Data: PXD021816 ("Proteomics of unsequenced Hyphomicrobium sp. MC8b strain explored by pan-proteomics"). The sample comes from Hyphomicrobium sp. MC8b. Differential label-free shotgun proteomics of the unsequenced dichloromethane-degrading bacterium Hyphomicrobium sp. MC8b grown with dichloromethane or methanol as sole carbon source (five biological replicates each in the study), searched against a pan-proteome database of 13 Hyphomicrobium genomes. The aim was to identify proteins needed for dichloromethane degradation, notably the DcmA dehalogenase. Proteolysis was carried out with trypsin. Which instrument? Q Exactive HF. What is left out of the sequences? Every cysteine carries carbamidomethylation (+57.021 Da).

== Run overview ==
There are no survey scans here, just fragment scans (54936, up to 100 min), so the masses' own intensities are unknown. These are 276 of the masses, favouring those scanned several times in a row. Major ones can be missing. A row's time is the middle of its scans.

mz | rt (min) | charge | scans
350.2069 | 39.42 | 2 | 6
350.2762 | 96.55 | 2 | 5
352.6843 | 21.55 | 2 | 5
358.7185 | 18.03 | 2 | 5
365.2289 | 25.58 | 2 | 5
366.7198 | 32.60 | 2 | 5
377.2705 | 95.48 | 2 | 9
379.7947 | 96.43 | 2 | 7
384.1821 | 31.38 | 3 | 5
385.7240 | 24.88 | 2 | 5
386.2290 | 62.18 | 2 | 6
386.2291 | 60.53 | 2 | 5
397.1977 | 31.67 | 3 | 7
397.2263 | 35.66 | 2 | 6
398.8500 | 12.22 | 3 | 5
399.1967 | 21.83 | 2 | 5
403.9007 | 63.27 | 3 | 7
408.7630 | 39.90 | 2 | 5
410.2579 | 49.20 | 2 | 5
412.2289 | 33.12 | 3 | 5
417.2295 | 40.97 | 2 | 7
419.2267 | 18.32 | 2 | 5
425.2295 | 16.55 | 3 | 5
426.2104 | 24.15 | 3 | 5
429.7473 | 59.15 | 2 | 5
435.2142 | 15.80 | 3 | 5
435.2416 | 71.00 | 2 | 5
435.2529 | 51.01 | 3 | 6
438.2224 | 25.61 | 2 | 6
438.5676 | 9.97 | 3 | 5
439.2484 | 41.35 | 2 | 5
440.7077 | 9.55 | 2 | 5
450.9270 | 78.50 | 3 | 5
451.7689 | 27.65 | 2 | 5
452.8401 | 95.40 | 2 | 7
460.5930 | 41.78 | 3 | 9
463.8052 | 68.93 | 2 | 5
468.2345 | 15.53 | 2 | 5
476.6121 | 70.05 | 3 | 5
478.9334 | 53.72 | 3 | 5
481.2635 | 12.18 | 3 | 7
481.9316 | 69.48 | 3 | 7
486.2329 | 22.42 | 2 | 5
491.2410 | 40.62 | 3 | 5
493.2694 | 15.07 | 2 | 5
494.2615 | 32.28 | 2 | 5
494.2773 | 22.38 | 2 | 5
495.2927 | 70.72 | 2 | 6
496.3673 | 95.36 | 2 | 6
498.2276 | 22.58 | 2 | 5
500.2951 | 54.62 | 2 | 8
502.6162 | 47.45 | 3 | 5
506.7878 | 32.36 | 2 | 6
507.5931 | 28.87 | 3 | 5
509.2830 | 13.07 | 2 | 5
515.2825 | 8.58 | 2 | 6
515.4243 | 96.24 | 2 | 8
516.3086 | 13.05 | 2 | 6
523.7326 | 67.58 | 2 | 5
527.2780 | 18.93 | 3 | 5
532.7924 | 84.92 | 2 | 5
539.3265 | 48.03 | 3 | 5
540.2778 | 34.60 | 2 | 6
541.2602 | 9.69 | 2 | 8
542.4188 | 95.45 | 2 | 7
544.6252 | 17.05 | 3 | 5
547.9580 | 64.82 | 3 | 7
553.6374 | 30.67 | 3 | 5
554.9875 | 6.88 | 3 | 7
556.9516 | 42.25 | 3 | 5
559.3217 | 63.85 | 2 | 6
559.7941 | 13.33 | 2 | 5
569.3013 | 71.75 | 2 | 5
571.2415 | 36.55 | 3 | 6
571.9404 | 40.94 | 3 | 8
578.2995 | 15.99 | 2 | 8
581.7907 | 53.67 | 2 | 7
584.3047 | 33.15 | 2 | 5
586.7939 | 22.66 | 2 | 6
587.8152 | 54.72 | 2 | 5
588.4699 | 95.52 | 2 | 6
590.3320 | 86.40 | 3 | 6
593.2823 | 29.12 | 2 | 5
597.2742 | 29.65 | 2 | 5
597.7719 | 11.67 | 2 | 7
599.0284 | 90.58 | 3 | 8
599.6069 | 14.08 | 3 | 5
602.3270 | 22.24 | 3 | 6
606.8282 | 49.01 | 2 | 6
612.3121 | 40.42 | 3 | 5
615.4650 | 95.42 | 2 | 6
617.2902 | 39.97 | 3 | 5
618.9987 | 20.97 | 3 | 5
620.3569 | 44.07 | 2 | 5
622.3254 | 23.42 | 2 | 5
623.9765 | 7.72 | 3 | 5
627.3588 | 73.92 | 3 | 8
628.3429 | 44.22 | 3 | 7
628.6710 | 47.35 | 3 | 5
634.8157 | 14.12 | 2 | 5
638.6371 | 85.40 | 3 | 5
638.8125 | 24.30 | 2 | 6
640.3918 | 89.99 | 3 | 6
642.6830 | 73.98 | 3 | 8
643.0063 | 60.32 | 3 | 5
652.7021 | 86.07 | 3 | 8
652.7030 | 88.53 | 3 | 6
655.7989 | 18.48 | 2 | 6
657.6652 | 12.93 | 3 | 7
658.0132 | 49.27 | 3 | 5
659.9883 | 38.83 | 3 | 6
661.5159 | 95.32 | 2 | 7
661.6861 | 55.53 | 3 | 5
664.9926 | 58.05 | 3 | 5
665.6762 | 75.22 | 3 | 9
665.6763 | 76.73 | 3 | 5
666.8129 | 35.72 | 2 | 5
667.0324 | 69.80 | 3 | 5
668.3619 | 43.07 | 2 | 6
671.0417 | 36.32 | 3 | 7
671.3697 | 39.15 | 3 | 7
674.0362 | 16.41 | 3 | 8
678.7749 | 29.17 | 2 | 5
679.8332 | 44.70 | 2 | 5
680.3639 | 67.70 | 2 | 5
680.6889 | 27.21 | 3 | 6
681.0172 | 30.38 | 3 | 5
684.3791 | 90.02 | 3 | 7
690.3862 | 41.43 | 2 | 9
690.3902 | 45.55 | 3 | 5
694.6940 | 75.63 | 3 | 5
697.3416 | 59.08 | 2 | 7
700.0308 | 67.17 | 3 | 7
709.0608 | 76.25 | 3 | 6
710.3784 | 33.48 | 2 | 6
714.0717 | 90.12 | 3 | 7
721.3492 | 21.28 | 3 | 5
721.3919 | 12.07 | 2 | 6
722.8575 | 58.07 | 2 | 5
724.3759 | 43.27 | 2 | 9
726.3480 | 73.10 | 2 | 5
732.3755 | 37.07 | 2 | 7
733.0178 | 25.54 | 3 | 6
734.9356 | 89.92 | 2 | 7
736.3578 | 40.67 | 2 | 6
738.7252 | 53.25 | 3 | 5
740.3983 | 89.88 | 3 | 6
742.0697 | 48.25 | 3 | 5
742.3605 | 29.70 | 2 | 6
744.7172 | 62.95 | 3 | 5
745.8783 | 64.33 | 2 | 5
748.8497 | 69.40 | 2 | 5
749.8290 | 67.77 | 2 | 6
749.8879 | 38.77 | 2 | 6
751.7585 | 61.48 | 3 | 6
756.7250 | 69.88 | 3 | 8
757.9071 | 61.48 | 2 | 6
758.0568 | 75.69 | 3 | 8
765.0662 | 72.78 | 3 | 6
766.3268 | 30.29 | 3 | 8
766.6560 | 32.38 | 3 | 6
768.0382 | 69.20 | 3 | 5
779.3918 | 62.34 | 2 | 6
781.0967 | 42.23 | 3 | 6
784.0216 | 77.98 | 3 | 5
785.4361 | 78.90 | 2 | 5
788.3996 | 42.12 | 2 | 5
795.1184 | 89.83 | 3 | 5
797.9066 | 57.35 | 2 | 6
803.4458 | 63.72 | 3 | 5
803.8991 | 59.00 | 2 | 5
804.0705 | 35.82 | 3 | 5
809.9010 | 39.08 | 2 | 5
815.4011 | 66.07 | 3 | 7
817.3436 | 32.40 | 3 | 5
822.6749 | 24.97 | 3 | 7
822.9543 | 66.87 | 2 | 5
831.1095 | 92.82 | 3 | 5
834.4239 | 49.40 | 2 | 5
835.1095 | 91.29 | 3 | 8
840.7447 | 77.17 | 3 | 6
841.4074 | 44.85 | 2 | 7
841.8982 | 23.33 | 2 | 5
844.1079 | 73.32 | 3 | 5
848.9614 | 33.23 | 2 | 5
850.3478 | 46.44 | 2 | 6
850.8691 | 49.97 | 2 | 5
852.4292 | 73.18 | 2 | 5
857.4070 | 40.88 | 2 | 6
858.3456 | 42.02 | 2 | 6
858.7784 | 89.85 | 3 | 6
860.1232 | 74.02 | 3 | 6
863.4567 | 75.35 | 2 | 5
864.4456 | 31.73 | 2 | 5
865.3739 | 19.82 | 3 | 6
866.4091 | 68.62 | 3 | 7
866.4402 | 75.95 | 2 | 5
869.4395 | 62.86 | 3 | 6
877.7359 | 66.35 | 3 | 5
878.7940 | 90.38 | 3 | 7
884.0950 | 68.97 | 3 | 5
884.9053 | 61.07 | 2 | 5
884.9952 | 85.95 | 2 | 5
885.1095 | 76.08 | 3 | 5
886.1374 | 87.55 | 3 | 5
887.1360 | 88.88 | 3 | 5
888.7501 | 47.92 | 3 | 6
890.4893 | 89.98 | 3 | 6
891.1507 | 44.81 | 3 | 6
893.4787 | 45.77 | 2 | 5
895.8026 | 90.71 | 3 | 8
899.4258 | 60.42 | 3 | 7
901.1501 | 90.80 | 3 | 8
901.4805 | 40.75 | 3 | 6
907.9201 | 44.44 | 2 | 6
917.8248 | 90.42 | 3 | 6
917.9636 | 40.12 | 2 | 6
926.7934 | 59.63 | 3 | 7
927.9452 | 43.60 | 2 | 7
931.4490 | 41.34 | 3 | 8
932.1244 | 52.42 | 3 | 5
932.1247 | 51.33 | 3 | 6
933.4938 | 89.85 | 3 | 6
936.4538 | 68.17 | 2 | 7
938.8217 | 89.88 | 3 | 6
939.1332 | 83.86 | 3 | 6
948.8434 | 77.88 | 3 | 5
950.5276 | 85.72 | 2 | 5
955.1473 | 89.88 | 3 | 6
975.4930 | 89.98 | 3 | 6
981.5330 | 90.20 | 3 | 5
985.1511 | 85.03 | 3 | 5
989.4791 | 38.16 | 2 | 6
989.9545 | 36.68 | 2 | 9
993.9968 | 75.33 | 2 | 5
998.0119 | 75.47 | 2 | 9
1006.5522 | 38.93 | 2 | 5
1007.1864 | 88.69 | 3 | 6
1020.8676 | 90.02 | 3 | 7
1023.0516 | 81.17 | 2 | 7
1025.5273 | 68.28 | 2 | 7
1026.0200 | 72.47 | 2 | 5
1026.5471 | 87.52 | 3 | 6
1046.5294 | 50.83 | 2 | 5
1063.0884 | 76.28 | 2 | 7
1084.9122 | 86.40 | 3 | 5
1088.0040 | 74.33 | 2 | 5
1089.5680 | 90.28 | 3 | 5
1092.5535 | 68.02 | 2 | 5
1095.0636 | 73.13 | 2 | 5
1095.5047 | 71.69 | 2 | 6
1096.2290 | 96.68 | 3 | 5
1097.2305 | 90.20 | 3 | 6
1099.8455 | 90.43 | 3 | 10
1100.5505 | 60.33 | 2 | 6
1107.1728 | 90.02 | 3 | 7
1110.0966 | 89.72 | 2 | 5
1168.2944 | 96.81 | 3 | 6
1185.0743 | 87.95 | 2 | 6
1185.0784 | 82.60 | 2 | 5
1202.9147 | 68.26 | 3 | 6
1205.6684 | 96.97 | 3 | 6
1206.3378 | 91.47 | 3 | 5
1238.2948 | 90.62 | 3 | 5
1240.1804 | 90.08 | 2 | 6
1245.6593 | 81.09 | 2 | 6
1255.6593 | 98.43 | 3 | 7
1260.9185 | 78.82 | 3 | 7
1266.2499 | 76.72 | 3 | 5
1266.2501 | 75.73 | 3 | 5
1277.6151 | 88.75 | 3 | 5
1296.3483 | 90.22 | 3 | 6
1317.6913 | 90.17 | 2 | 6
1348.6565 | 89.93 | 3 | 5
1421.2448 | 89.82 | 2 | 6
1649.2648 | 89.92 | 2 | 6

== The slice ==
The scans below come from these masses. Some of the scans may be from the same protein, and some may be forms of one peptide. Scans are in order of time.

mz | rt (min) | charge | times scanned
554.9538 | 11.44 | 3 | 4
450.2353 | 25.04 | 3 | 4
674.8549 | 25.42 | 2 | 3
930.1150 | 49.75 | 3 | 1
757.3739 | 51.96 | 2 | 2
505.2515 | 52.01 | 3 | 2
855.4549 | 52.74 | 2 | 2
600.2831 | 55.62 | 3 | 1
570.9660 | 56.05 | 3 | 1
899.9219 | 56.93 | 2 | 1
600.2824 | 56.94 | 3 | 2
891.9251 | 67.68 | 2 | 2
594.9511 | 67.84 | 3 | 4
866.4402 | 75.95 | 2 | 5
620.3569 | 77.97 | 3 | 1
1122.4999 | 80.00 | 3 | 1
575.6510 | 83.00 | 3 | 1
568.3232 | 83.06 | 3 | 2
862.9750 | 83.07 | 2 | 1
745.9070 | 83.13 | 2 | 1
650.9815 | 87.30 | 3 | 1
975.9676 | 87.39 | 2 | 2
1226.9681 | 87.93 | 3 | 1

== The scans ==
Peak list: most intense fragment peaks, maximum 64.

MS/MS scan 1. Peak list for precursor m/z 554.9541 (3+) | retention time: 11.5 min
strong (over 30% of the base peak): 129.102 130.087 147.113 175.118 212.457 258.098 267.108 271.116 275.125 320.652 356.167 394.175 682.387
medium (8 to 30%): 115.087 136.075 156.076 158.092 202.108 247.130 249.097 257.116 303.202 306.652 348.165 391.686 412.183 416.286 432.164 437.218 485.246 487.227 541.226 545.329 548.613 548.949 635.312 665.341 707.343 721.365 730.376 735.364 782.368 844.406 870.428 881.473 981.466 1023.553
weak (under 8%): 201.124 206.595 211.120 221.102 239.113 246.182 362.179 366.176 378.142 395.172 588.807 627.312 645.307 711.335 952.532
What each peak is: 147.113: y(1), 246.182: y(2), 303.202: y(3), 416.286: y(4), 545.329: y(5), 682.387: y(6), 1023.553: y(10), 275.125: b(2), 412.183: b(3), 206.595: b(3)++, 541.226: b(4), 271.116: b(4)++, 320.652: b(5)++, 711.335: b(6), 356.167: b(6)++, 782.368: b(7), 391.686: b(7)++, 981.466: b(9), 129.102: y(1)-H2O, 130.087: y(1)-NH3, 257.116: b(2)-H2O, 394.175: b(3)-H2O, 247.130: a(2), 548.949: precursor-H2O+++, 239.113: HE-CO internal, 249.097: HE-H2O internal, 267.108: HE internal, 348.165: HEV-H2O internal, 366.176: HEV internal
Best hit: HHHEVAAAQHELGVK
Est. probability: 0.99
Protein: Glutamine synthetase (SAMN04488557_1075, A0A1I7N2D0, Hyphomicrobium facile)

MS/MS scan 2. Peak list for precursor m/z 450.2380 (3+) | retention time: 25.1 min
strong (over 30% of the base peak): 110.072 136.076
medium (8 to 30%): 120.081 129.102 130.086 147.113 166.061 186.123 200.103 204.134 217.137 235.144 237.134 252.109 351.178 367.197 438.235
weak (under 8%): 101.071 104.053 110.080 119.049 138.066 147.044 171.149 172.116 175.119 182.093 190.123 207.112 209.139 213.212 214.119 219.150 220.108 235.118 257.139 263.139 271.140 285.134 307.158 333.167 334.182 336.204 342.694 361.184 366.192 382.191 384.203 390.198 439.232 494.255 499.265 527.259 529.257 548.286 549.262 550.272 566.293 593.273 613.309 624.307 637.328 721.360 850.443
What each peak is: 147.113: y(1), 204.134: y(2), 367.197: y(3), 438.235: y(4), 566.293: y(5), 637.328: y(6), 850.443: y(8), 494.255: y(9)++, 263.139: b(2), 499.265: b(4), 613.309: b(5), 307.158: b(5)++, 129.102: y(1)-H2O, 130.086: y(1)-NH3, 186.123: y(2)-H2O, 549.262: y(5)-NH3, 235.144: a(2), 200.103: AQ internal, 209.139: VH-CO internal, 214.119: NV internal, 237.134: VH internal, 252.109: HN internal, 271.140: AQA internal, 336.204: VVH internal, 351.178: VHN internal, 101.071: imm(Q), 110.072: imm(H), 136.076: imm(Y)
Best hit: YVVHNVAQAYGK
Est. probability: 0.99
Protein: Glutamine synthetase (SAMN04488557_1075, A0A1I7N2D0, Hyphomicrobium facile)
Probably mixed in: MIHFVPPHNEK (3+, m/z 450.23): 382.191: b(3), 390.198: y(3), 527.259: y(4), 529.257: b(4), 624.307: y(5), 721.360: y(6)

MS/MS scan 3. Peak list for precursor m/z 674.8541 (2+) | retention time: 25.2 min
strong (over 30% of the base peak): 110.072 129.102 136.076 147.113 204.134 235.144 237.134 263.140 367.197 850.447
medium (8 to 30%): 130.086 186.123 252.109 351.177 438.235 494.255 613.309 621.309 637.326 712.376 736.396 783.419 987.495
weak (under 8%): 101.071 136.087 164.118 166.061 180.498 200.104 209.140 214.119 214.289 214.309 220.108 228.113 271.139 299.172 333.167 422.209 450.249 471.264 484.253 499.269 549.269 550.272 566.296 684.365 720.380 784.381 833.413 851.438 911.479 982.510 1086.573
The same neutral mass as scan 2, at another charge and at about the same time. Recurring here: scan 2's y(1), y(2), y(3), y(4), y(5), y(6), y(8) and y(9)++.
What each peak is: 147.113: y(1), 204.134: y(2), 367.197: y(3), 438.235: y(4), 566.296: y(5), 637.326: y(6), 736.396: y(7), 850.447: y(8), 987.495: y(9), 494.255: y(9)++, 1086.573: y(10), 263.140: b(2), 499.269: b(4), 613.309: b(5), 712.376: b(6), 783.419: b(7), 911.479: b(8), 982.510: b(9), 129.102: y(1)-H2O, 130.086: y(1)-NH3, 186.123: y(2)-H2O, 549.269: y(5)-NH3, 833.413: y(8)-NH3, 235.144: a(2), 200.104: AQ internal, 209.140: VH-CO internal, 214.119: NV internal, 237.134: VH internal, 252.109: HN internal, 271.139: AQA internal, 299.172: VAQ internal, 351.177: VHN internal, 450.249: VVHN internal, 101.071: imm(Q), 110.072: imm(H), 136.076: imm(Y)
Best hit: YVVHNVAQAYGK
Est. probability: 0.99
Protein: Glutamine synthetase (SAMN04488557_1075, A0A1I7N2D0, Hyphomicrobium facile)

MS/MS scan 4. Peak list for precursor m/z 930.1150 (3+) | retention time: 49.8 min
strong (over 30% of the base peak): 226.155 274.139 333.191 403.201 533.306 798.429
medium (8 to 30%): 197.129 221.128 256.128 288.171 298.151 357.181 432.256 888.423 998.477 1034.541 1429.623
What each peak is: 333.191: y(2), 533.306: y(4), 798.429: y(6), 1034.541: y(8), 274.139: b(3), 256.128: b(3)-H2O, 197.129: PV internal, 226.155: PK internal
Best hit: TATFMPKPVYGDNGSGMHVHQSIWK
Est. probability: 0.60
Protein: Glutamine synthetase (SAMN04488557_1075, A0A1I7N2D0, Hyphomicrobium facile), if the peptide is right

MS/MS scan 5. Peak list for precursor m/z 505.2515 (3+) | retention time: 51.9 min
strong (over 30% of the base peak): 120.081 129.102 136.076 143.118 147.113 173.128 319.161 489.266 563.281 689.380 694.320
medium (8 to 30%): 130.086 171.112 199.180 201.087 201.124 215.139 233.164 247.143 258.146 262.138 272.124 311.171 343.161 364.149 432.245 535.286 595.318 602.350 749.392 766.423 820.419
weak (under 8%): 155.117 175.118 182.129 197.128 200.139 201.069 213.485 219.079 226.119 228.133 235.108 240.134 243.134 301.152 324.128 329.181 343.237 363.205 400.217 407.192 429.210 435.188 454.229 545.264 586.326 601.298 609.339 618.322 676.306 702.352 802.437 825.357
What each peak is: 147.113: y(1), 262.138: y(2), 319.161: y(3), 432.245: y(4), 489.266: y(5), 602.350: y(6), 689.380: y(7), 820.419: y(8), 200.139: b(2), 329.181: b(3), 400.217: b(4), 563.281: b(5), 694.320: b(6), 825.357: b(7), 129.102: y(1)-H2O, 130.086: y(1)-NH3, 301.152: y(3)-H2O, 182.129: b(2)-H2O, 311.171: b(3)-H2O, 545.264: b(5)-H2O, 676.306: b(6)-H2O, 535.286: a(5), 143.118: LG-CO internal, 171.112: LG internal, 173.128: SL-CO internal, 201.069: MS-H2O internal, 201.087: AE internal, 201.124: SL internal, 219.079: MS internal, 228.133: GIG internal, 235.108: AY internal, 240.134: SLG-H2O internal, 258.146: SLG internal, 272.124: AEA internal, 343.161: GIGD internal, 364.149: EAY internal, 435.188: AEAY internal, 136.076: imm(Y)
Best hit: KAEAYMMSLGIGDK
Est. probability: 0.50
Other possibilities: KAEAYMMSLGLGDK, probability 0.50
Protein: Glutamine synthetase (SAMN04488557_1075, A0A1I7N2D0, Hyphomicrobium facile)

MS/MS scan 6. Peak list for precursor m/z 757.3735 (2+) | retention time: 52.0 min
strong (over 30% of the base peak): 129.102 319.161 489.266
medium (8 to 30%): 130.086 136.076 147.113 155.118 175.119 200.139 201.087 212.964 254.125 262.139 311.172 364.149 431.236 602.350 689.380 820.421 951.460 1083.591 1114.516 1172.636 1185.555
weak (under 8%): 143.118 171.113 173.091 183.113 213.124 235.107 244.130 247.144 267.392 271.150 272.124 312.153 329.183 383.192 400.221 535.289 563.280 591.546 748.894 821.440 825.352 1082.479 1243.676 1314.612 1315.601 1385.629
What each peak is: 147.113: y(1), 262.139: y(2), 319.161: y(3), 489.266: y(5), 602.350: y(6), 689.380: y(7), 820.421: y(8), 951.460: y(9), 1114.516: y(10), 1185.555: y(11), 1314.612: y(12), 1385.629: y(13), 200.139: b(2), 329.183: b(3), 400.221: b(4), 563.280: b(5), 825.352: b(7), 129.102: y(1)-H2O, 130.086: y(1)-NH3, 244.130: y(2)-H2O, 183.113: b(2)-NH3, 311.172: b(3)-H2O, 312.153: b(3)-NH3, 383.192: b(4)-NH3, 535.289: a(5), 143.118: LG-CO internal, 171.113: LG internal, 173.091: AE-CO internal, 201.087: AE internal, 235.107: AY internal, 272.124: AEA internal, 364.149: EAY internal, 136.076: imm(Y)
Best hit: KAEAYMMSLGIGDK
Est. probability: 0.50
Other possibilities: KAEAYMMSLGLGDK, probability 0.50
Protein: Glutamine synthetase (SAMN04488557_1075, A0A1I7N2D0, Hyphomicrobium facile)

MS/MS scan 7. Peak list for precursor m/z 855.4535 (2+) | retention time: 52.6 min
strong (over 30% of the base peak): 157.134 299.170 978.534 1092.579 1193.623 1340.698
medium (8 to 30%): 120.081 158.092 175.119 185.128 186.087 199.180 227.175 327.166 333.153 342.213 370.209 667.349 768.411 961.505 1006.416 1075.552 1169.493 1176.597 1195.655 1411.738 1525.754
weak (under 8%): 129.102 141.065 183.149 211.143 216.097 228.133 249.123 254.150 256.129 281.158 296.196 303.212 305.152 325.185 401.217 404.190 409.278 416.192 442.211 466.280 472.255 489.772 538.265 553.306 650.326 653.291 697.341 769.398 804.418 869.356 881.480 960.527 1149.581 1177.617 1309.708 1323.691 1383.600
What each peak is: 175.119: y(1), 303.212: y(2), 466.280: y(3), 553.306: y(4), 667.349: y(5), 768.411: y(6), 881.480: y(7), 978.534: y(8), 489.772: y(8)++, 1092.579: y(9), 1193.623: y(10), 1340.698: y(11), 1411.738: y(12), 1525.754: y(13), 185.128: b(2), 299.170: b(3), 370.209: b(4), 158.092: y(1)-NH3, 650.326: y(5)-NH3, 960.527: y(8)-H2O, 961.505: y(8)-NH3, 1075.552: y(9)-NH3, 1176.597: y(10)-NH3, 281.158: b(3)-H2O, 157.134: a(2), 342.213: a(4), 183.149: PL-CO internal, 186.087: NA internal, 211.143: PL internal, 216.097: TN internal, 228.133: IN internal, 249.123: FT internal, 325.185: NPL internal, 333.153: NAF internal, 120.081: imm(F)
Best hit: AINAFTNPLTNSYKR
Est. probability: 0.99
Protein: Glutamine synthetase (SAMN04488557_1075, A0A1I7N2D0, Hyphomicrobium facile)

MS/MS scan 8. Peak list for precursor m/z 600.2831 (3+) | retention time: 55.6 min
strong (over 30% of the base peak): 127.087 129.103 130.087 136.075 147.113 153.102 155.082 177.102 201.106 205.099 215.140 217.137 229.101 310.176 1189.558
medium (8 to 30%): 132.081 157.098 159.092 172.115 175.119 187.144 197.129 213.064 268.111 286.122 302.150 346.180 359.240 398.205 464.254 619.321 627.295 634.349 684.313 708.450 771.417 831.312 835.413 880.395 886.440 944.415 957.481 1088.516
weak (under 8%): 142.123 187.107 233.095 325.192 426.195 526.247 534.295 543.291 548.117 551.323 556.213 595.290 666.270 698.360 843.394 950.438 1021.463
What each peak is: 147.113: y(1), 310.176: y(2), 551.323: y(4), 698.360: y(5), 835.413: y(6), 950.438: y(7), 1021.463: y(8), 627.295: y(10)++, 205.099: b(2), 302.150: b(3), 129.103: y(1)-H2O, 130.087: y(1)-NH3, 534.295: y(4)-NH3, 771.417: y(6)-CH4SO, 886.440: y(7)-CH4SO, 957.481: y(8)-CH4SO, 1088.516: y(9)-CH4SO, 595.290: y(10)-CH4SO++, 177.102: a(2), 286.122: GPM internal, 346.180: MIT internal, 526.247: HM(ox)QI internal, 136.075: imm(Y)
Best hit: FGPMITMADHM(ox)QIYK
Est. probability: 0.99
Protein: Glutamine synthetase (SAMN04488557_1075, A0A1I7N2D0, Hyphomicrobium facile)

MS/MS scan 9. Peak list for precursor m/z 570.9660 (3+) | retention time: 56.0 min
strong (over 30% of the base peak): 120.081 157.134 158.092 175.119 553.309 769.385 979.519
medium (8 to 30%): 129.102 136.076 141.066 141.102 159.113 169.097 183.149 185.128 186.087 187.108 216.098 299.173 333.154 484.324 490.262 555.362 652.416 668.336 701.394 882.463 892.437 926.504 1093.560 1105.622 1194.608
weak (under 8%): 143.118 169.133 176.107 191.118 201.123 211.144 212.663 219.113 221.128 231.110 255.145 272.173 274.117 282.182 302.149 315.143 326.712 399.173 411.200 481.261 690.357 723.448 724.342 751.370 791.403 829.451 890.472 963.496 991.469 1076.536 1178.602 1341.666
Against scan 7, this peptide measures about 0.98 Da heavier. Shared peaks include that scan's b(2), b(3), y(1) and y(4). Shifted by that mass, divided by the ion's charge: that scan's y(5) to 668.336, y(6) to 769.385, y(7) to 882.463, y(8) to 979.519, y(8)++ to 490.262.
What each peak is: 175.119: y(1), 553.309: y(4), 668.336: y(5), 769.385: y(6), 882.463: y(7), 979.519: y(8), 490.262: y(8)++, 1093.560: y(9), 1194.608: y(10), 1341.666: y(11), 185.128: b(2), 299.173: b(3), 158.092: y(1)-NH3, 751.370: y(6)-H2O, 481.261: y(8)-H2O++, 1076.536: y(9)-NH3, 157.134: a(2), 183.149: PL-CO internal, 186.087: NA internal, 191.118: AF-CO internal, 211.144: PL internal, 216.098: TN internal, 219.113: AF internal, 333.154: NAF internal, 120.081: imm(F), 136.076: imm(Y)
Best hit: AINAFTNPLTN(deam)SYKR
Est. probability: 0.99
Protein: Glutamine synthetase (SAMN04488557_1075, A0A1I7N2D0, Hyphomicrobium facile)

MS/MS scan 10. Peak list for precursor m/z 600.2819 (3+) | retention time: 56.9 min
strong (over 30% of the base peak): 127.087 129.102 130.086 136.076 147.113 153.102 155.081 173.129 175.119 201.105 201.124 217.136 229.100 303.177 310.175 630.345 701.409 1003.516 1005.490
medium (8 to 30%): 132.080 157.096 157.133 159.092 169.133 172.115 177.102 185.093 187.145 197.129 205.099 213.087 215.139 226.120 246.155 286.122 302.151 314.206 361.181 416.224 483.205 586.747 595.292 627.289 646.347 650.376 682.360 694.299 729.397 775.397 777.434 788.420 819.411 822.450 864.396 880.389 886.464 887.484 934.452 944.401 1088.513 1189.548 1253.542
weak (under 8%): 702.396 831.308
Same precursor as scan 8. A modification may sit on another residue here, which would move the fragments between the two sites. Recurring here: that scan's b(2), b(3), y(1), y(2) and y(10)++.
What each peak is: 147.113: y(1), 310.175: y(2), 682.360: y(5), 819.411: y(6), 934.452: y(7), 1005.490: y(8), 1253.542: y(10), 627.289: y(10)++, 205.099: b(2), 302.151: b(3), 129.102: y(1)-H2O, 130.086: y(1)-NH3, 595.292: y(10)-CH4SO++, 177.102: a(2), 286.122: GPM internal, 136.076: imm(Y)
Best hit: FGPMITM(ox)ADHMQIYK
Est. probability: 0.95
Protein: Glutamine synthetase (SAMN04488557_1075, A0A1I7N2D0, Hyphomicrobium facile)

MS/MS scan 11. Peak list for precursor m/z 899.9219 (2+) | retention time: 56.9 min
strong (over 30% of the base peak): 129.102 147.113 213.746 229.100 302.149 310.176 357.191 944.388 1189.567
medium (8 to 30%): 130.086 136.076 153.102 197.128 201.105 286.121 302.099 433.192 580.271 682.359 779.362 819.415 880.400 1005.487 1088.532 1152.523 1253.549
The same neutral mass as scan 8, in a different charge state. A modification may sit on another residue here, which would move the fragments between the two sites. The peaks in common include scan 8's b(3), y(1) and y(2).
What each peak is: 147.113: y(1), 310.176: y(2), 682.359: y(5), 819.415: y(6), 1005.487: y(8), 1152.523: y(9), 1253.549: y(10), 302.149: b(3), 433.192: b(4), 129.102: y(1)-H2O, 130.086: y(1)-NH3, 1189.567: y(10)-CH4SO, 201.105: PM-CO internal, 229.100: PM internal, 286.121: GPM internal, 136.076: imm(Y)
Best hit: FGPMITM(ox)ADHMQIYK
Est. probability: 0.99
Protein: Glutamine synthetase (SAMN04488557_1075, A0A1I7N2D0, Hyphomicrobium facile)

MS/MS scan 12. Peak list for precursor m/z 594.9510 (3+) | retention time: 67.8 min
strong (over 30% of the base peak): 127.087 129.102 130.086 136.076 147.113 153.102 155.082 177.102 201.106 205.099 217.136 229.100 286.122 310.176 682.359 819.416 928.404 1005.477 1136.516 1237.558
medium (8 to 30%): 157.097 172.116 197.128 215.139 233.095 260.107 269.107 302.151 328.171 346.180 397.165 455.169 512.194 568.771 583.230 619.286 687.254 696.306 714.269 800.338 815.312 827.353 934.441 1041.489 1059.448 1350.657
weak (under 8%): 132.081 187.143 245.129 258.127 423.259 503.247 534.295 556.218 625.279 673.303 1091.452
Against scan 10, the neutral mass is about 15.99 Da lighter. Recurring here: that scan's b(2), b(3), y(1), y(2), y(5), y(6), y(7) and y(8). Moved by the same mass, divided by the ion's charge: that scan's y(10) to 1237.558, y(10)++ to 619.286.
What each peak is: 147.113: y(1), 310.176: y(2), 423.259: y(3), 682.359: y(5), 819.416: y(6), 934.441: y(7), 1005.477: y(8), 503.247: y(8)++, 1136.516: y(9), 568.771: y(9)++, 1237.558: y(10), 619.286: y(10)++, 1350.657: y(11), 205.099: b(2), 302.151: b(3), 129.102: y(1)-H2O, 130.086: y(1)-NH3, 534.295: y(4)-NH3, 177.102: a(2), 286.122: GPM internal, 328.171: MIT-H2O internal, 346.180: MIT internal, 397.165: HMQ internal, 455.169: MADH internal, 512.194: DHMQ internal, 136.076: imm(Y)
Best hit: FGPMITMADHMQIYK
Est. probability: 0.99
Protein: Glutamine synthetase (SAMN04488557_1075, A0A1I7N2D0, Hyphomicrobium facile)

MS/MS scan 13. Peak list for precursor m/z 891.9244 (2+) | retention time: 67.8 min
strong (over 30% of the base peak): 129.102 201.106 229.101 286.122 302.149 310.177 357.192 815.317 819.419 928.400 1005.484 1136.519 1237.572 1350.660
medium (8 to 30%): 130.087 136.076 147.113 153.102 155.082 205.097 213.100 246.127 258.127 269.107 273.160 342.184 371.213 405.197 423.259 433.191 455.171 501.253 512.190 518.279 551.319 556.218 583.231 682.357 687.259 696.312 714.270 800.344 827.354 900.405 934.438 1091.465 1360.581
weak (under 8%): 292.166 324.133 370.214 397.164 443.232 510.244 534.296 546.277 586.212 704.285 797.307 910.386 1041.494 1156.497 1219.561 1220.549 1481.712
The same neutral mass as scan 12, at another charge and at about the same time. Shared peaks include scan 12's y(3), y(5), y(6), y(7), y(8), y(9), y(10) and y(11).
What each peak is: 147.113: y(1), 310.177: y(2), 423.259: y(3), 551.319: y(4), 682.357: y(5), 819.419: y(6), 934.438: y(7), 1005.484: y(8), 1136.519: y(9), 1237.572: y(10), 1350.660: y(11), 1481.712: y(12), 205.097: b(2), 302.149: b(3), 433.191: b(4), 546.277: b(5), 1360.581: b(12), 129.102: y(1)-H2O, 130.087: y(1)-NH3, 292.166: y(2)-H2O, 534.296: y(4)-NH3, 1219.561: y(10)-H2O, 1220.549: y(10)-NH3, 405.197: a(4), 518.279: a(5), 155.082: GP internal, 201.106: PM-CO internal, 229.101: PM internal, 269.107: HM internal, 286.122: GPM internal, 342.184: PMI internal, 397.164: HMQ internal, 443.232: PMIT internal, 455.171: MADH internal, 512.190: DHMQ internal, 136.076: imm(Y)
Best hit: FGPMITMADHMQIYK
Est. probability: 0.99
Protein: Glutamine synthetase (SAMN04488557_1075, A0A1I7N2D0, Hyphomicrobium facile)

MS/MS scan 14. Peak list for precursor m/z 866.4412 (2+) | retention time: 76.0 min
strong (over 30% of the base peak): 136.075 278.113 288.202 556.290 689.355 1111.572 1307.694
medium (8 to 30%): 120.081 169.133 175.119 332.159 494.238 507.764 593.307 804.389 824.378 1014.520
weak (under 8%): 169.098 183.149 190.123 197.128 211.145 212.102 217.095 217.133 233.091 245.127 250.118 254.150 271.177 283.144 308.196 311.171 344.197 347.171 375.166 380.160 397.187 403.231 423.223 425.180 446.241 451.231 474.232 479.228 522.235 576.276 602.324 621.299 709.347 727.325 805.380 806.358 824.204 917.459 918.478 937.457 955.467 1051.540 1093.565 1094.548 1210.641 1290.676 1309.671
What each peak is: 175.119: y(1), 288.202: y(2), 403.231: y(3), 602.324: y(5), 689.355: y(6), 804.389: y(7), 917.459: y(8), 1014.520: y(9), 507.764: y(9)++, 1111.572: y(10), 556.290: y(10)++, 1210.641: y(11), 1307.694: y(12), 278.113: b(3), 425.180: b(4), 522.235: b(5), 621.299: b(6), 271.177: y(2)-NH3, 1093.565: y(10)-H2O, 1094.548: y(10)-NH3, 1290.676: y(12)-NH3, 250.118: a(3), 397.187: a(4), 494.238: a(5), 593.307: a(6), 169.133: PV-CO internal, 183.149: PI-CO internal, 197.128: PV internal, 211.145: PI internal, 217.133: FP-CO internal, 245.127: FP internal, 308.196: PPI internal, 344.197: FPV internal, 423.223: PPID internal, 120.081: imm(F), 136.075: imm(Y)
Best hit: GGYFPVPPIDSAQDIR
Est. probability: 0.99
Protein: Glutamine synthetase (SAMN04488557_1075, A0A1I7N2D0, Hyphomicrobium facile)

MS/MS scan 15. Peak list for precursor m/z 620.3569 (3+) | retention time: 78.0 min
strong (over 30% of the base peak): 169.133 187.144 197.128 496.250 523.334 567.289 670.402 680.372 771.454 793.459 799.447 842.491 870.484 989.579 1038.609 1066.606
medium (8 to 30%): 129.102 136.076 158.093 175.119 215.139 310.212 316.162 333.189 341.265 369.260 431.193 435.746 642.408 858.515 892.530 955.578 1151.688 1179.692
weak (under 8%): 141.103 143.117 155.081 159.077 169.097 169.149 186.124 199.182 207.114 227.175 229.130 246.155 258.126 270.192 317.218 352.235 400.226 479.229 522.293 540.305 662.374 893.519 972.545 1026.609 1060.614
What each peak is: 175.119: y(1), 246.155: y(2), 333.189: y(3), 496.250: y(4), 567.289: y(5), 680.372: y(6), 793.459: y(7), 892.530: y(8), 989.579: y(9), 1060.614: y(10), 270.192: b(2), 369.260: b(3), 523.334: b(5), 670.402: b(6), 799.447: b(7), 400.226: b(7)++, 870.484: b(8), 435.746: b(8)++, 1066.606: b(10), 1179.692: b(11), 158.093: y(1)-NH3, 229.130: y(2)-NH3, 316.162: y(3)-NH3, 479.229: y(4)-NH3, 972.545: y(9)-NH3, 522.293: y(10)-NH3++, 352.235: b(3)-NH3, 341.265: a(3), 642.408: a(6), 771.454: a(7), 842.491: a(8), 1038.609: a(10), 1151.688: a(11), 141.103: AP-CO internal, 155.081: PG internal, 159.077: SA internal, 169.097: AP internal, 169.133: VP-CO internal, 197.128: VP internal, 199.182: LL-CO internal, 227.175: LL internal, 310.212: LVP internal, 431.193: PGFE internal, 136.076: imm(Y)
Best hit: RLVPGFEAPVLLAYSAR
Est. probability: 0.99
Protein: Glutamine synthetase (SAMN04488557_1075, A0A1I7N2D0, Hyphomicrobium facile)

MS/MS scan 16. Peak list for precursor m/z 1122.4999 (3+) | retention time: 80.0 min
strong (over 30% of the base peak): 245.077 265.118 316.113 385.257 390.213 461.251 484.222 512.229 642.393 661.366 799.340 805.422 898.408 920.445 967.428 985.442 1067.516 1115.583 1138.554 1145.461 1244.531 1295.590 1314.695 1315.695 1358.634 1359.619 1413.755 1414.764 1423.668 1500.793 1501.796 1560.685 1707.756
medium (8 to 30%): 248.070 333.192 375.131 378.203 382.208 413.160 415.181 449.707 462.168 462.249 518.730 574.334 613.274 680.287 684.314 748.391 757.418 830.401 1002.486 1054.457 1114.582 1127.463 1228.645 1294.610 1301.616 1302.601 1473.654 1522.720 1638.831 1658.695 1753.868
What each peak is: 333.192: y(2), 390.213: y(3), 461.251: y(4), 574.334: y(5), 661.366: y(6), 748.391: y(7), 805.422: y(8), 920.445: y(9), 1067.516: y(10), 1138.554: y(11), 1301.616: y(12), 1358.634: y(13), 1473.654: y(14), 1560.685: y(15), 1707.756: y(16), 1658.695: b(15), 613.274: b(11)-NH3++, 462.168: DVSC internal
Best hit: MQHVTADVSCIDDSVFSDGYAFDGSSIAGWK
Est. probability: 0.98
Protein: a variant or close relative of Glutamine synthetase (SAMN04488557_1075, A0A1I7N2D0, Hyphomicrobium facile)

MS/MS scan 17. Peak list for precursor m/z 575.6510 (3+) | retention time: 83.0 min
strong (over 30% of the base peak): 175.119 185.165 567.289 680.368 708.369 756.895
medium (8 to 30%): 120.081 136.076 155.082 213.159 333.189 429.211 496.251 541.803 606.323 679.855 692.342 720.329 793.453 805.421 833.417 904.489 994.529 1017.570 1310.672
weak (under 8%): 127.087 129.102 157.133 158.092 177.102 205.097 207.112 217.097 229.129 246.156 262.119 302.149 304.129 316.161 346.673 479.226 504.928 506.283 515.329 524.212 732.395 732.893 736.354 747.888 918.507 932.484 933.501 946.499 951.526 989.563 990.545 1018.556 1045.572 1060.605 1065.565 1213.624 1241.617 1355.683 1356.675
Compared with scan 15, this peptide measures about 134.12 Da lighter. Shared peaks include that scan's y(1), y(2), y(3), y(4), y(5), y(6), y(7) and y(10). Moved by the same mass: scan 15's b(8) to 736.354 (b(7) here), b(10) to 932.484 (b(9) here), b(11) to 1045.572 (b(10) here).
What each peak is: 175.119: y(1), 246.156: y(2), 333.189: y(3), 496.251: y(4), 567.289: y(5), 680.368: y(6), 793.453: y(7), 1060.605: y(10), 606.323: y(11)++, 679.855: y(12)++, 708.369: y(13)++, 756.895: y(14)++, 213.159: b(2), 736.354: b(7), 833.417: b(8), 932.484: b(9), 1045.572: b(10), 158.092: y(1)-NH3, 229.129: y(2)-NH3, 316.161: y(3)-NH3, 479.226: y(4)-NH3, 747.888: y(14)-H2O++, 185.165: a(2), 805.421: a(8), 904.489: a(9), 1017.570: a(10), 127.087: PG-CO internal, 155.082: PG internal, 177.102: GF-CO internal, 205.097: GF internal, 302.149: PGF internal, 524.212: PGFE(na)A internal, 120.081: imm(F), 136.076: imm(Y)
Best hit: LVPGFEAPVLLAYSAR, carrying a sodium ion in place of a proton (+21.982 Da) at an undetermined site
Est. probability: 0.90
Protein: Glutamine synthetase (SAMN04488557_1075, A0A1I7N2D0, Hyphomicrobium facile)

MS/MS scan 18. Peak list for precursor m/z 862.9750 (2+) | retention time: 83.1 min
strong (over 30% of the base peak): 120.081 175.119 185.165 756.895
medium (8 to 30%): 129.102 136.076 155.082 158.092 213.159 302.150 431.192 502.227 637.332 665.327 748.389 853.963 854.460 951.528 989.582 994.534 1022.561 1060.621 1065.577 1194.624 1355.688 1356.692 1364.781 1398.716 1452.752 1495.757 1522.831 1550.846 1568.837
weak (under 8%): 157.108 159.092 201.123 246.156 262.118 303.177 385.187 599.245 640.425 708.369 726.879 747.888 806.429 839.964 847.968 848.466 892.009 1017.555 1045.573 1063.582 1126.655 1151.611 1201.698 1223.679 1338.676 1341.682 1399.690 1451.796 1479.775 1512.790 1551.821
The same neutral mass as scan 17, in a different charge state and at about the same time. Shared peaks include that scan's b(2), b(10), y(1), y(2), y(10), y(13)++ and y(14)++.
What each peak is: 175.119: y(1), 246.156: y(2), 989.582: y(9), 1060.621: y(10), 708.369: y(13)++, 1512.790: y(14), 756.895: y(14)++, 806.429: y(15)++, 213.159: b(2), 665.327: b(6), 1045.573: b(10), 1479.775: b(14), 157.108: y(1)-H2O, 158.092: y(1)-NH3, 1194.624: y(11)-NH3, 1341.682: y(12)-NH3, 1398.716: y(13)-NH3, 1495.757: y(14)-NH3, 747.888: y(14)-H2O++, 748.389: y(14)-NH3++, 185.165: a(2), 637.332: a(6), 1451.796: a(14), 853.963: precursor-H2O++, 854.460: precursor-NH3++, 155.082: PG internal, 302.150: PGF internal, 120.081: imm(F), 136.076: imm(Y)
Best hit: LVPGFEAPVLLAYSAR + a sodium ion in place of a proton (+21.982 Da) (site open)
Est. probability: 0.90
Protein: Glutamine synthetase (SAMN04488557_1075, A0A1I7N2D0, Hyphomicrobium facile)

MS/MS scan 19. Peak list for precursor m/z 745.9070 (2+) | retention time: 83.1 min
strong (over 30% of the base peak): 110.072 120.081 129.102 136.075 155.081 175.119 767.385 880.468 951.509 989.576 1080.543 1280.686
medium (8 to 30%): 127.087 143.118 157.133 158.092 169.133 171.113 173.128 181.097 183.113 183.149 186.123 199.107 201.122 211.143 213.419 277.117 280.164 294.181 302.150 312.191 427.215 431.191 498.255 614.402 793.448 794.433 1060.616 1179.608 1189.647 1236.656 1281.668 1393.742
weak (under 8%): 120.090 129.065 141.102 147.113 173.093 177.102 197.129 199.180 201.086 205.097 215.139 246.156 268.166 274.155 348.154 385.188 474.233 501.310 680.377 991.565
Compared with scan 15, the neutral mass is about 368.25 Da lighter. Shared peaks include scan 15's y(1), y(2), y(6), y(7), y(9) and y(10). Moved by the same mass: that scan's b(5) to 155.081 (b(2) here), b(6) to 302.150 (b(3) here), b(7) to 431.191 (b(4) here).
What each peak is: 175.119: y(1), 246.156: y(2), 680.377: y(6), 793.448: y(7), 989.576: y(9), 1060.616: y(10), 1189.647: y(11), 1393.742: y(13), 155.081: b(2), 302.150: b(3), 431.191: b(4), 158.092: y(1)-NH3, 127.087: a(2), 274.155: a(3), 268.166: APV internal, 348.154: FEA internal, 120.081: imm(F), 136.075: imm(Y)
Best hit: PGFEAPVLLAYSAR
Est. probability: 0.99
Protein: Glutamine synthetase (SAMN04488557_1075, A0A1I7N2D0, Hyphomicrobium facile)

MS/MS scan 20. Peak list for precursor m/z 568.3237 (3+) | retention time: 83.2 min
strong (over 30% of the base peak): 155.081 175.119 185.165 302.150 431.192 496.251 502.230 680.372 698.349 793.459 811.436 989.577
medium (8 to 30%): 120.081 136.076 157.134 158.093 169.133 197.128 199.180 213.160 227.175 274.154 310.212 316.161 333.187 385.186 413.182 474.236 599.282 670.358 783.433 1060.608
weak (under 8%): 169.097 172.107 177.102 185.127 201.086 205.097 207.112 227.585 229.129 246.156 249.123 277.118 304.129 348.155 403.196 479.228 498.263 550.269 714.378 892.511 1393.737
Relative to scan 17, the neutral mass is about 21.98 Da lighter. Recurring here: that scan's b(2), y(1), y(2), y(3), y(4), y(6), y(7) and y(10). Moved by the same mass: scan 17's b(7) to 714.378, b(8) to 811.436.
What each peak is: 175.119: y(1), 246.156: y(2), 333.187: y(3), 496.251: y(4), 680.372: y(6), 793.459: y(7), 989.577: y(9), 1060.608: y(10), 1393.737: y(13), 213.160: b(2), 310.212: b(3), 714.378: b(7), 811.436: b(8), 158.093: y(1)-NH3, 229.129: y(2)-NH3, 316.161: y(3)-NH3, 479.228: y(4)-NH3, 185.165: a(2), 155.081: PG internal, 157.134: LA-CO internal, 169.097: AP internal, 169.133: VP-CO internal, 177.102: GF-CO internal, 185.127: LA internal, 197.128: VP internal, 199.180: LL-CO internal, 201.086: EA internal, 205.097: GF internal, 227.175: LL internal, 249.123: FE-CO internal, 277.118: FE internal, 302.150: PGF internal, 348.155: FEA internal, 431.192: PGFE internal, 502.230: PGFEA internal, 599.282: PGFEAP internal, 120.081: imm(F), 136.076: imm(Y)
Best hit: LVPGFEAPVLLAYSAR
Est. probability: 0.99
Protein: Glutamine synthetase (SAMN04488557_1075, A0A1I7N2D0, Hyphomicrobium facile)

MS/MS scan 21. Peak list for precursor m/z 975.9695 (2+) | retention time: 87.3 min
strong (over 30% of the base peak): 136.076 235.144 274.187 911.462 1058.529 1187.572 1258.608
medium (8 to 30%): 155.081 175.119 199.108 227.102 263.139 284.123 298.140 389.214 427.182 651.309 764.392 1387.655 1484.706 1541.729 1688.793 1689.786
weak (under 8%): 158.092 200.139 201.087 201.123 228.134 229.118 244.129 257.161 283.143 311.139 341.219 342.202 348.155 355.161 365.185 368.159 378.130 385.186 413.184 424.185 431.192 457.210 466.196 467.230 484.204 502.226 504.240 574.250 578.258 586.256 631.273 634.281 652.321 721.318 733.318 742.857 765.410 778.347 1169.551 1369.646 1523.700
What each peak is: 175.119: y(1), 274.187: y(2), 389.214: y(3), 504.240: y(4), 651.309: y(5), 764.392: y(6), 911.462: y(7), 1058.529: y(8), 1187.572: y(9), 1258.608: y(10), 1387.655: y(11), 1484.706: y(12), 742.857: y(12)++, 1541.729: y(13), 1688.793: y(14), 263.139: b(2), 467.230: b(4), 158.092: y(1)-NH3, 257.161: y(2)-NH3, 634.281: y(5)-NH3, 1369.646: y(11)-H2O, 235.144: a(2), 155.081: GP internal, 199.108: PE-CO internal, 201.087: EA internal, 227.102: PE internal, 283.143: YF-CO internal, 284.123: GPE internal, 298.140: PEA internal, 311.139: YF internal, 348.155: AEF internal, 355.161: GPEA internal, 368.159: YFG internal, 378.130: FDD internal, 424.185: EFF internal, 427.182: PEAE internal, 431.192: FGPE internal, 574.250: PEAEF internal, 721.318: PEAEFF internal, 136.076: imm(Y), 1689.786: y(14) iso1
Best hit: VYFGPEAEFFIFDDVR
Est. probability: 0.99
Protein: Glutamine synthetase (SAMN04488557_1075, A0A1I7N2D0, Hyphomicrobium facile)

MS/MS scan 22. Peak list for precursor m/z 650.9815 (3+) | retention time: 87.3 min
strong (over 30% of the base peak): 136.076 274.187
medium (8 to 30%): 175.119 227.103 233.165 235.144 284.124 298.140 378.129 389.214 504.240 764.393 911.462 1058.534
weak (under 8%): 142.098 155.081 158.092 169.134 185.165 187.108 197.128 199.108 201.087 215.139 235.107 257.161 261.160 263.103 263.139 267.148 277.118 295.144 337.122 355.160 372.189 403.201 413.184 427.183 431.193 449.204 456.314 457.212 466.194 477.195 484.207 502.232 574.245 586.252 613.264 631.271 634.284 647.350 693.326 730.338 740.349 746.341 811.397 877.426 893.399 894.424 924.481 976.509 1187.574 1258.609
Same neutral mass as scan 21, in a different charge state and at about the same time. Shared peaks include that scan's y(2), y(3), y(4), y(6), y(7), y(8), y(9) and y(10).
What each peak is: 175.119: y(1), 274.187: y(2), 389.214: y(3), 504.240: y(4), 764.393: y(6), 911.462: y(7), 1058.534: y(8), 1187.574: y(9), 1258.609: y(10), 263.139: b(2), 693.326: b(6), 893.399: b(8), 158.092: y(1)-NH3, 257.161: y(2)-NH3, 372.189: y(3)-NH3, 634.284: y(5)-NH3, 235.144: a(2), 155.081: GP internal, 199.108: PE-CO internal, 201.087: EA internal, 227.103: PE internal, 233.165: FI-CO internal, 235.107: FD-CO internal, 261.160: FI internal, 263.103: FD internal, 267.148: FF-CO internal, 277.118: EF internal, 284.124: GPE internal, 295.144: FF internal, 298.140: PEA internal, 355.160: GPEA internal, 378.129: FDD internal, 427.183: PEAE internal, 431.193: FGPE internal, 477.195: EAEF internal, 136.076: imm(Y)
Best hit: VYFGPEAEFFIFDDVR
Est. probability: 0.99
Protein: Glutamine synthetase (SAMN04488557_1075, A0A1I7N2D0, Hyphomicrobium facile)

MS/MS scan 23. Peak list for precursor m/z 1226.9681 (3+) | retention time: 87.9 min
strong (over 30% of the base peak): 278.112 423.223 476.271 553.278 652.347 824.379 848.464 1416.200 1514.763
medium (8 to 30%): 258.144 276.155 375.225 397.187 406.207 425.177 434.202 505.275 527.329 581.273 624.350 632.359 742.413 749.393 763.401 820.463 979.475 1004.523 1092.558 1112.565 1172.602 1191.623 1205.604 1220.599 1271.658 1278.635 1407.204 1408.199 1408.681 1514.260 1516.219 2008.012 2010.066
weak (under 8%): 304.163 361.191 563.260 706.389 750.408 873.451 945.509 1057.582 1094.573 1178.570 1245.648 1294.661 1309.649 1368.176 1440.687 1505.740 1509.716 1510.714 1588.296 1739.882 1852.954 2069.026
What each peak is: none
Best hit: unassigned

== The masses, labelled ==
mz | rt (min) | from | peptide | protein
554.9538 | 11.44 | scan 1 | HHHEVAAAQHELGVK | Glutamine synthetase (A0A1I7N2D0)
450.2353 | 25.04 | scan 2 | YVVHNVAQAYGK | Glutamine synthetase (A0A1I7N2D0)
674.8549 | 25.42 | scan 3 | YVVHNVAQAYGK | Glutamine synthetase (A0A1I7N2D0)
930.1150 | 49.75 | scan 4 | TATFMPKPVYGDNGSGMHVHQSIWK (uncertain) | Glutamine synthetase (A0A1I7N2D0), if the peptide is right
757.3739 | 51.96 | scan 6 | KAEAYMMSLGIGDK (I or L uncertain) | Glutamine synthetase (A0A1I7N2D0)
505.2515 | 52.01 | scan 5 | KAEAYMMSLGIGDK (I or L uncertain) | Glutamine synthetase (A0A1I7N2D0)
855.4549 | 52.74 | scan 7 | AINAFTNPLTNSYKR | Glutamine synthetase (A0A1I7N2D0)
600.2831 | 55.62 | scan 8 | FGPMITMADHM(ox)QIYK | Glutamine synthetase (A0A1I7N2D0)
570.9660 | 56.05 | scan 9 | AINAFTNPLTN(deam)SYKR | Glutamine synthetase (A0A1I7N2D0)
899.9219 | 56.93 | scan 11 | FGPMITM(ox)ADHMQIYK | Glutamine synthetase (A0A1I7N2D0)
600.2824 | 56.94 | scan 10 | FGPMITM(ox)ADHMQIYK | Glutamine synthetase (A0A1I7N2D0)
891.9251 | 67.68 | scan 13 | FGPMITMADHMQIYK | Glutamine synthetase (A0A1I7N2D0)
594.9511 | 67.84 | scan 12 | FGPMITMADHMQIYK | Glutamine synthetase (A0A1I7N2D0)
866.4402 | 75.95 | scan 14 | GGYFPVPPIDSAQDIR | Glutamine synthetase (A0A1I7N2D0)
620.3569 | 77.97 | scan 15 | RLVPGFEAPVLLAYSAR | Glutamine synthetase (A0A1I7N2D0)
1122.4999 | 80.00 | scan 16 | MQHVTADVSCIDDSVFSDGYAFDGSSIAGWK | a variant or close relative of Glutamine synthetase (A0A1I7N2D0)
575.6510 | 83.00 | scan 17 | LVPGFEAPVLLAYSAR + a sodium ion in place of a proton (+21.982 Da) (site open) | Glutamine synthetase (A0A1I7N2D0)
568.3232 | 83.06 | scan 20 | LVPGFEAPVLLAYSAR | Glutamine synthetase (A0A1I7N2D0)
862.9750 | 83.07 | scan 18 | LVPGFEAPVLLAYSAR with a sodium ion in place of a proton (+21.982 Da) (unlocalised) | Glutamine synthetase (A0A1I7N2D0)
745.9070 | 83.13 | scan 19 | PGFEAPVLLAYSAR | Glutamine synthetase (A0A1I7N2D0)
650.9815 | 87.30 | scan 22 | VYFGPEAEFFIFDDVR | Glutamine synthetase (A0A1I7N2D0)
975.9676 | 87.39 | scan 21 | VYFGPEAEFFIFDDVR | Glutamine synthetase (A0A1I7N2D0)
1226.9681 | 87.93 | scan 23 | unknown | -

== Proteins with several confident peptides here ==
- Scans 1, 2, 3, 5, 6, 7, 8, 9, 10, 11, 12, 13, 14, 15, 16, 17, 18, 19, 20, 21 and 22: 11 peptides of Glutamine synthetase (SAMN04488557_1075, A0A1I7N2D0, Hyphomicrobium facile) or of its close relatives. Scan 4 may belong here too.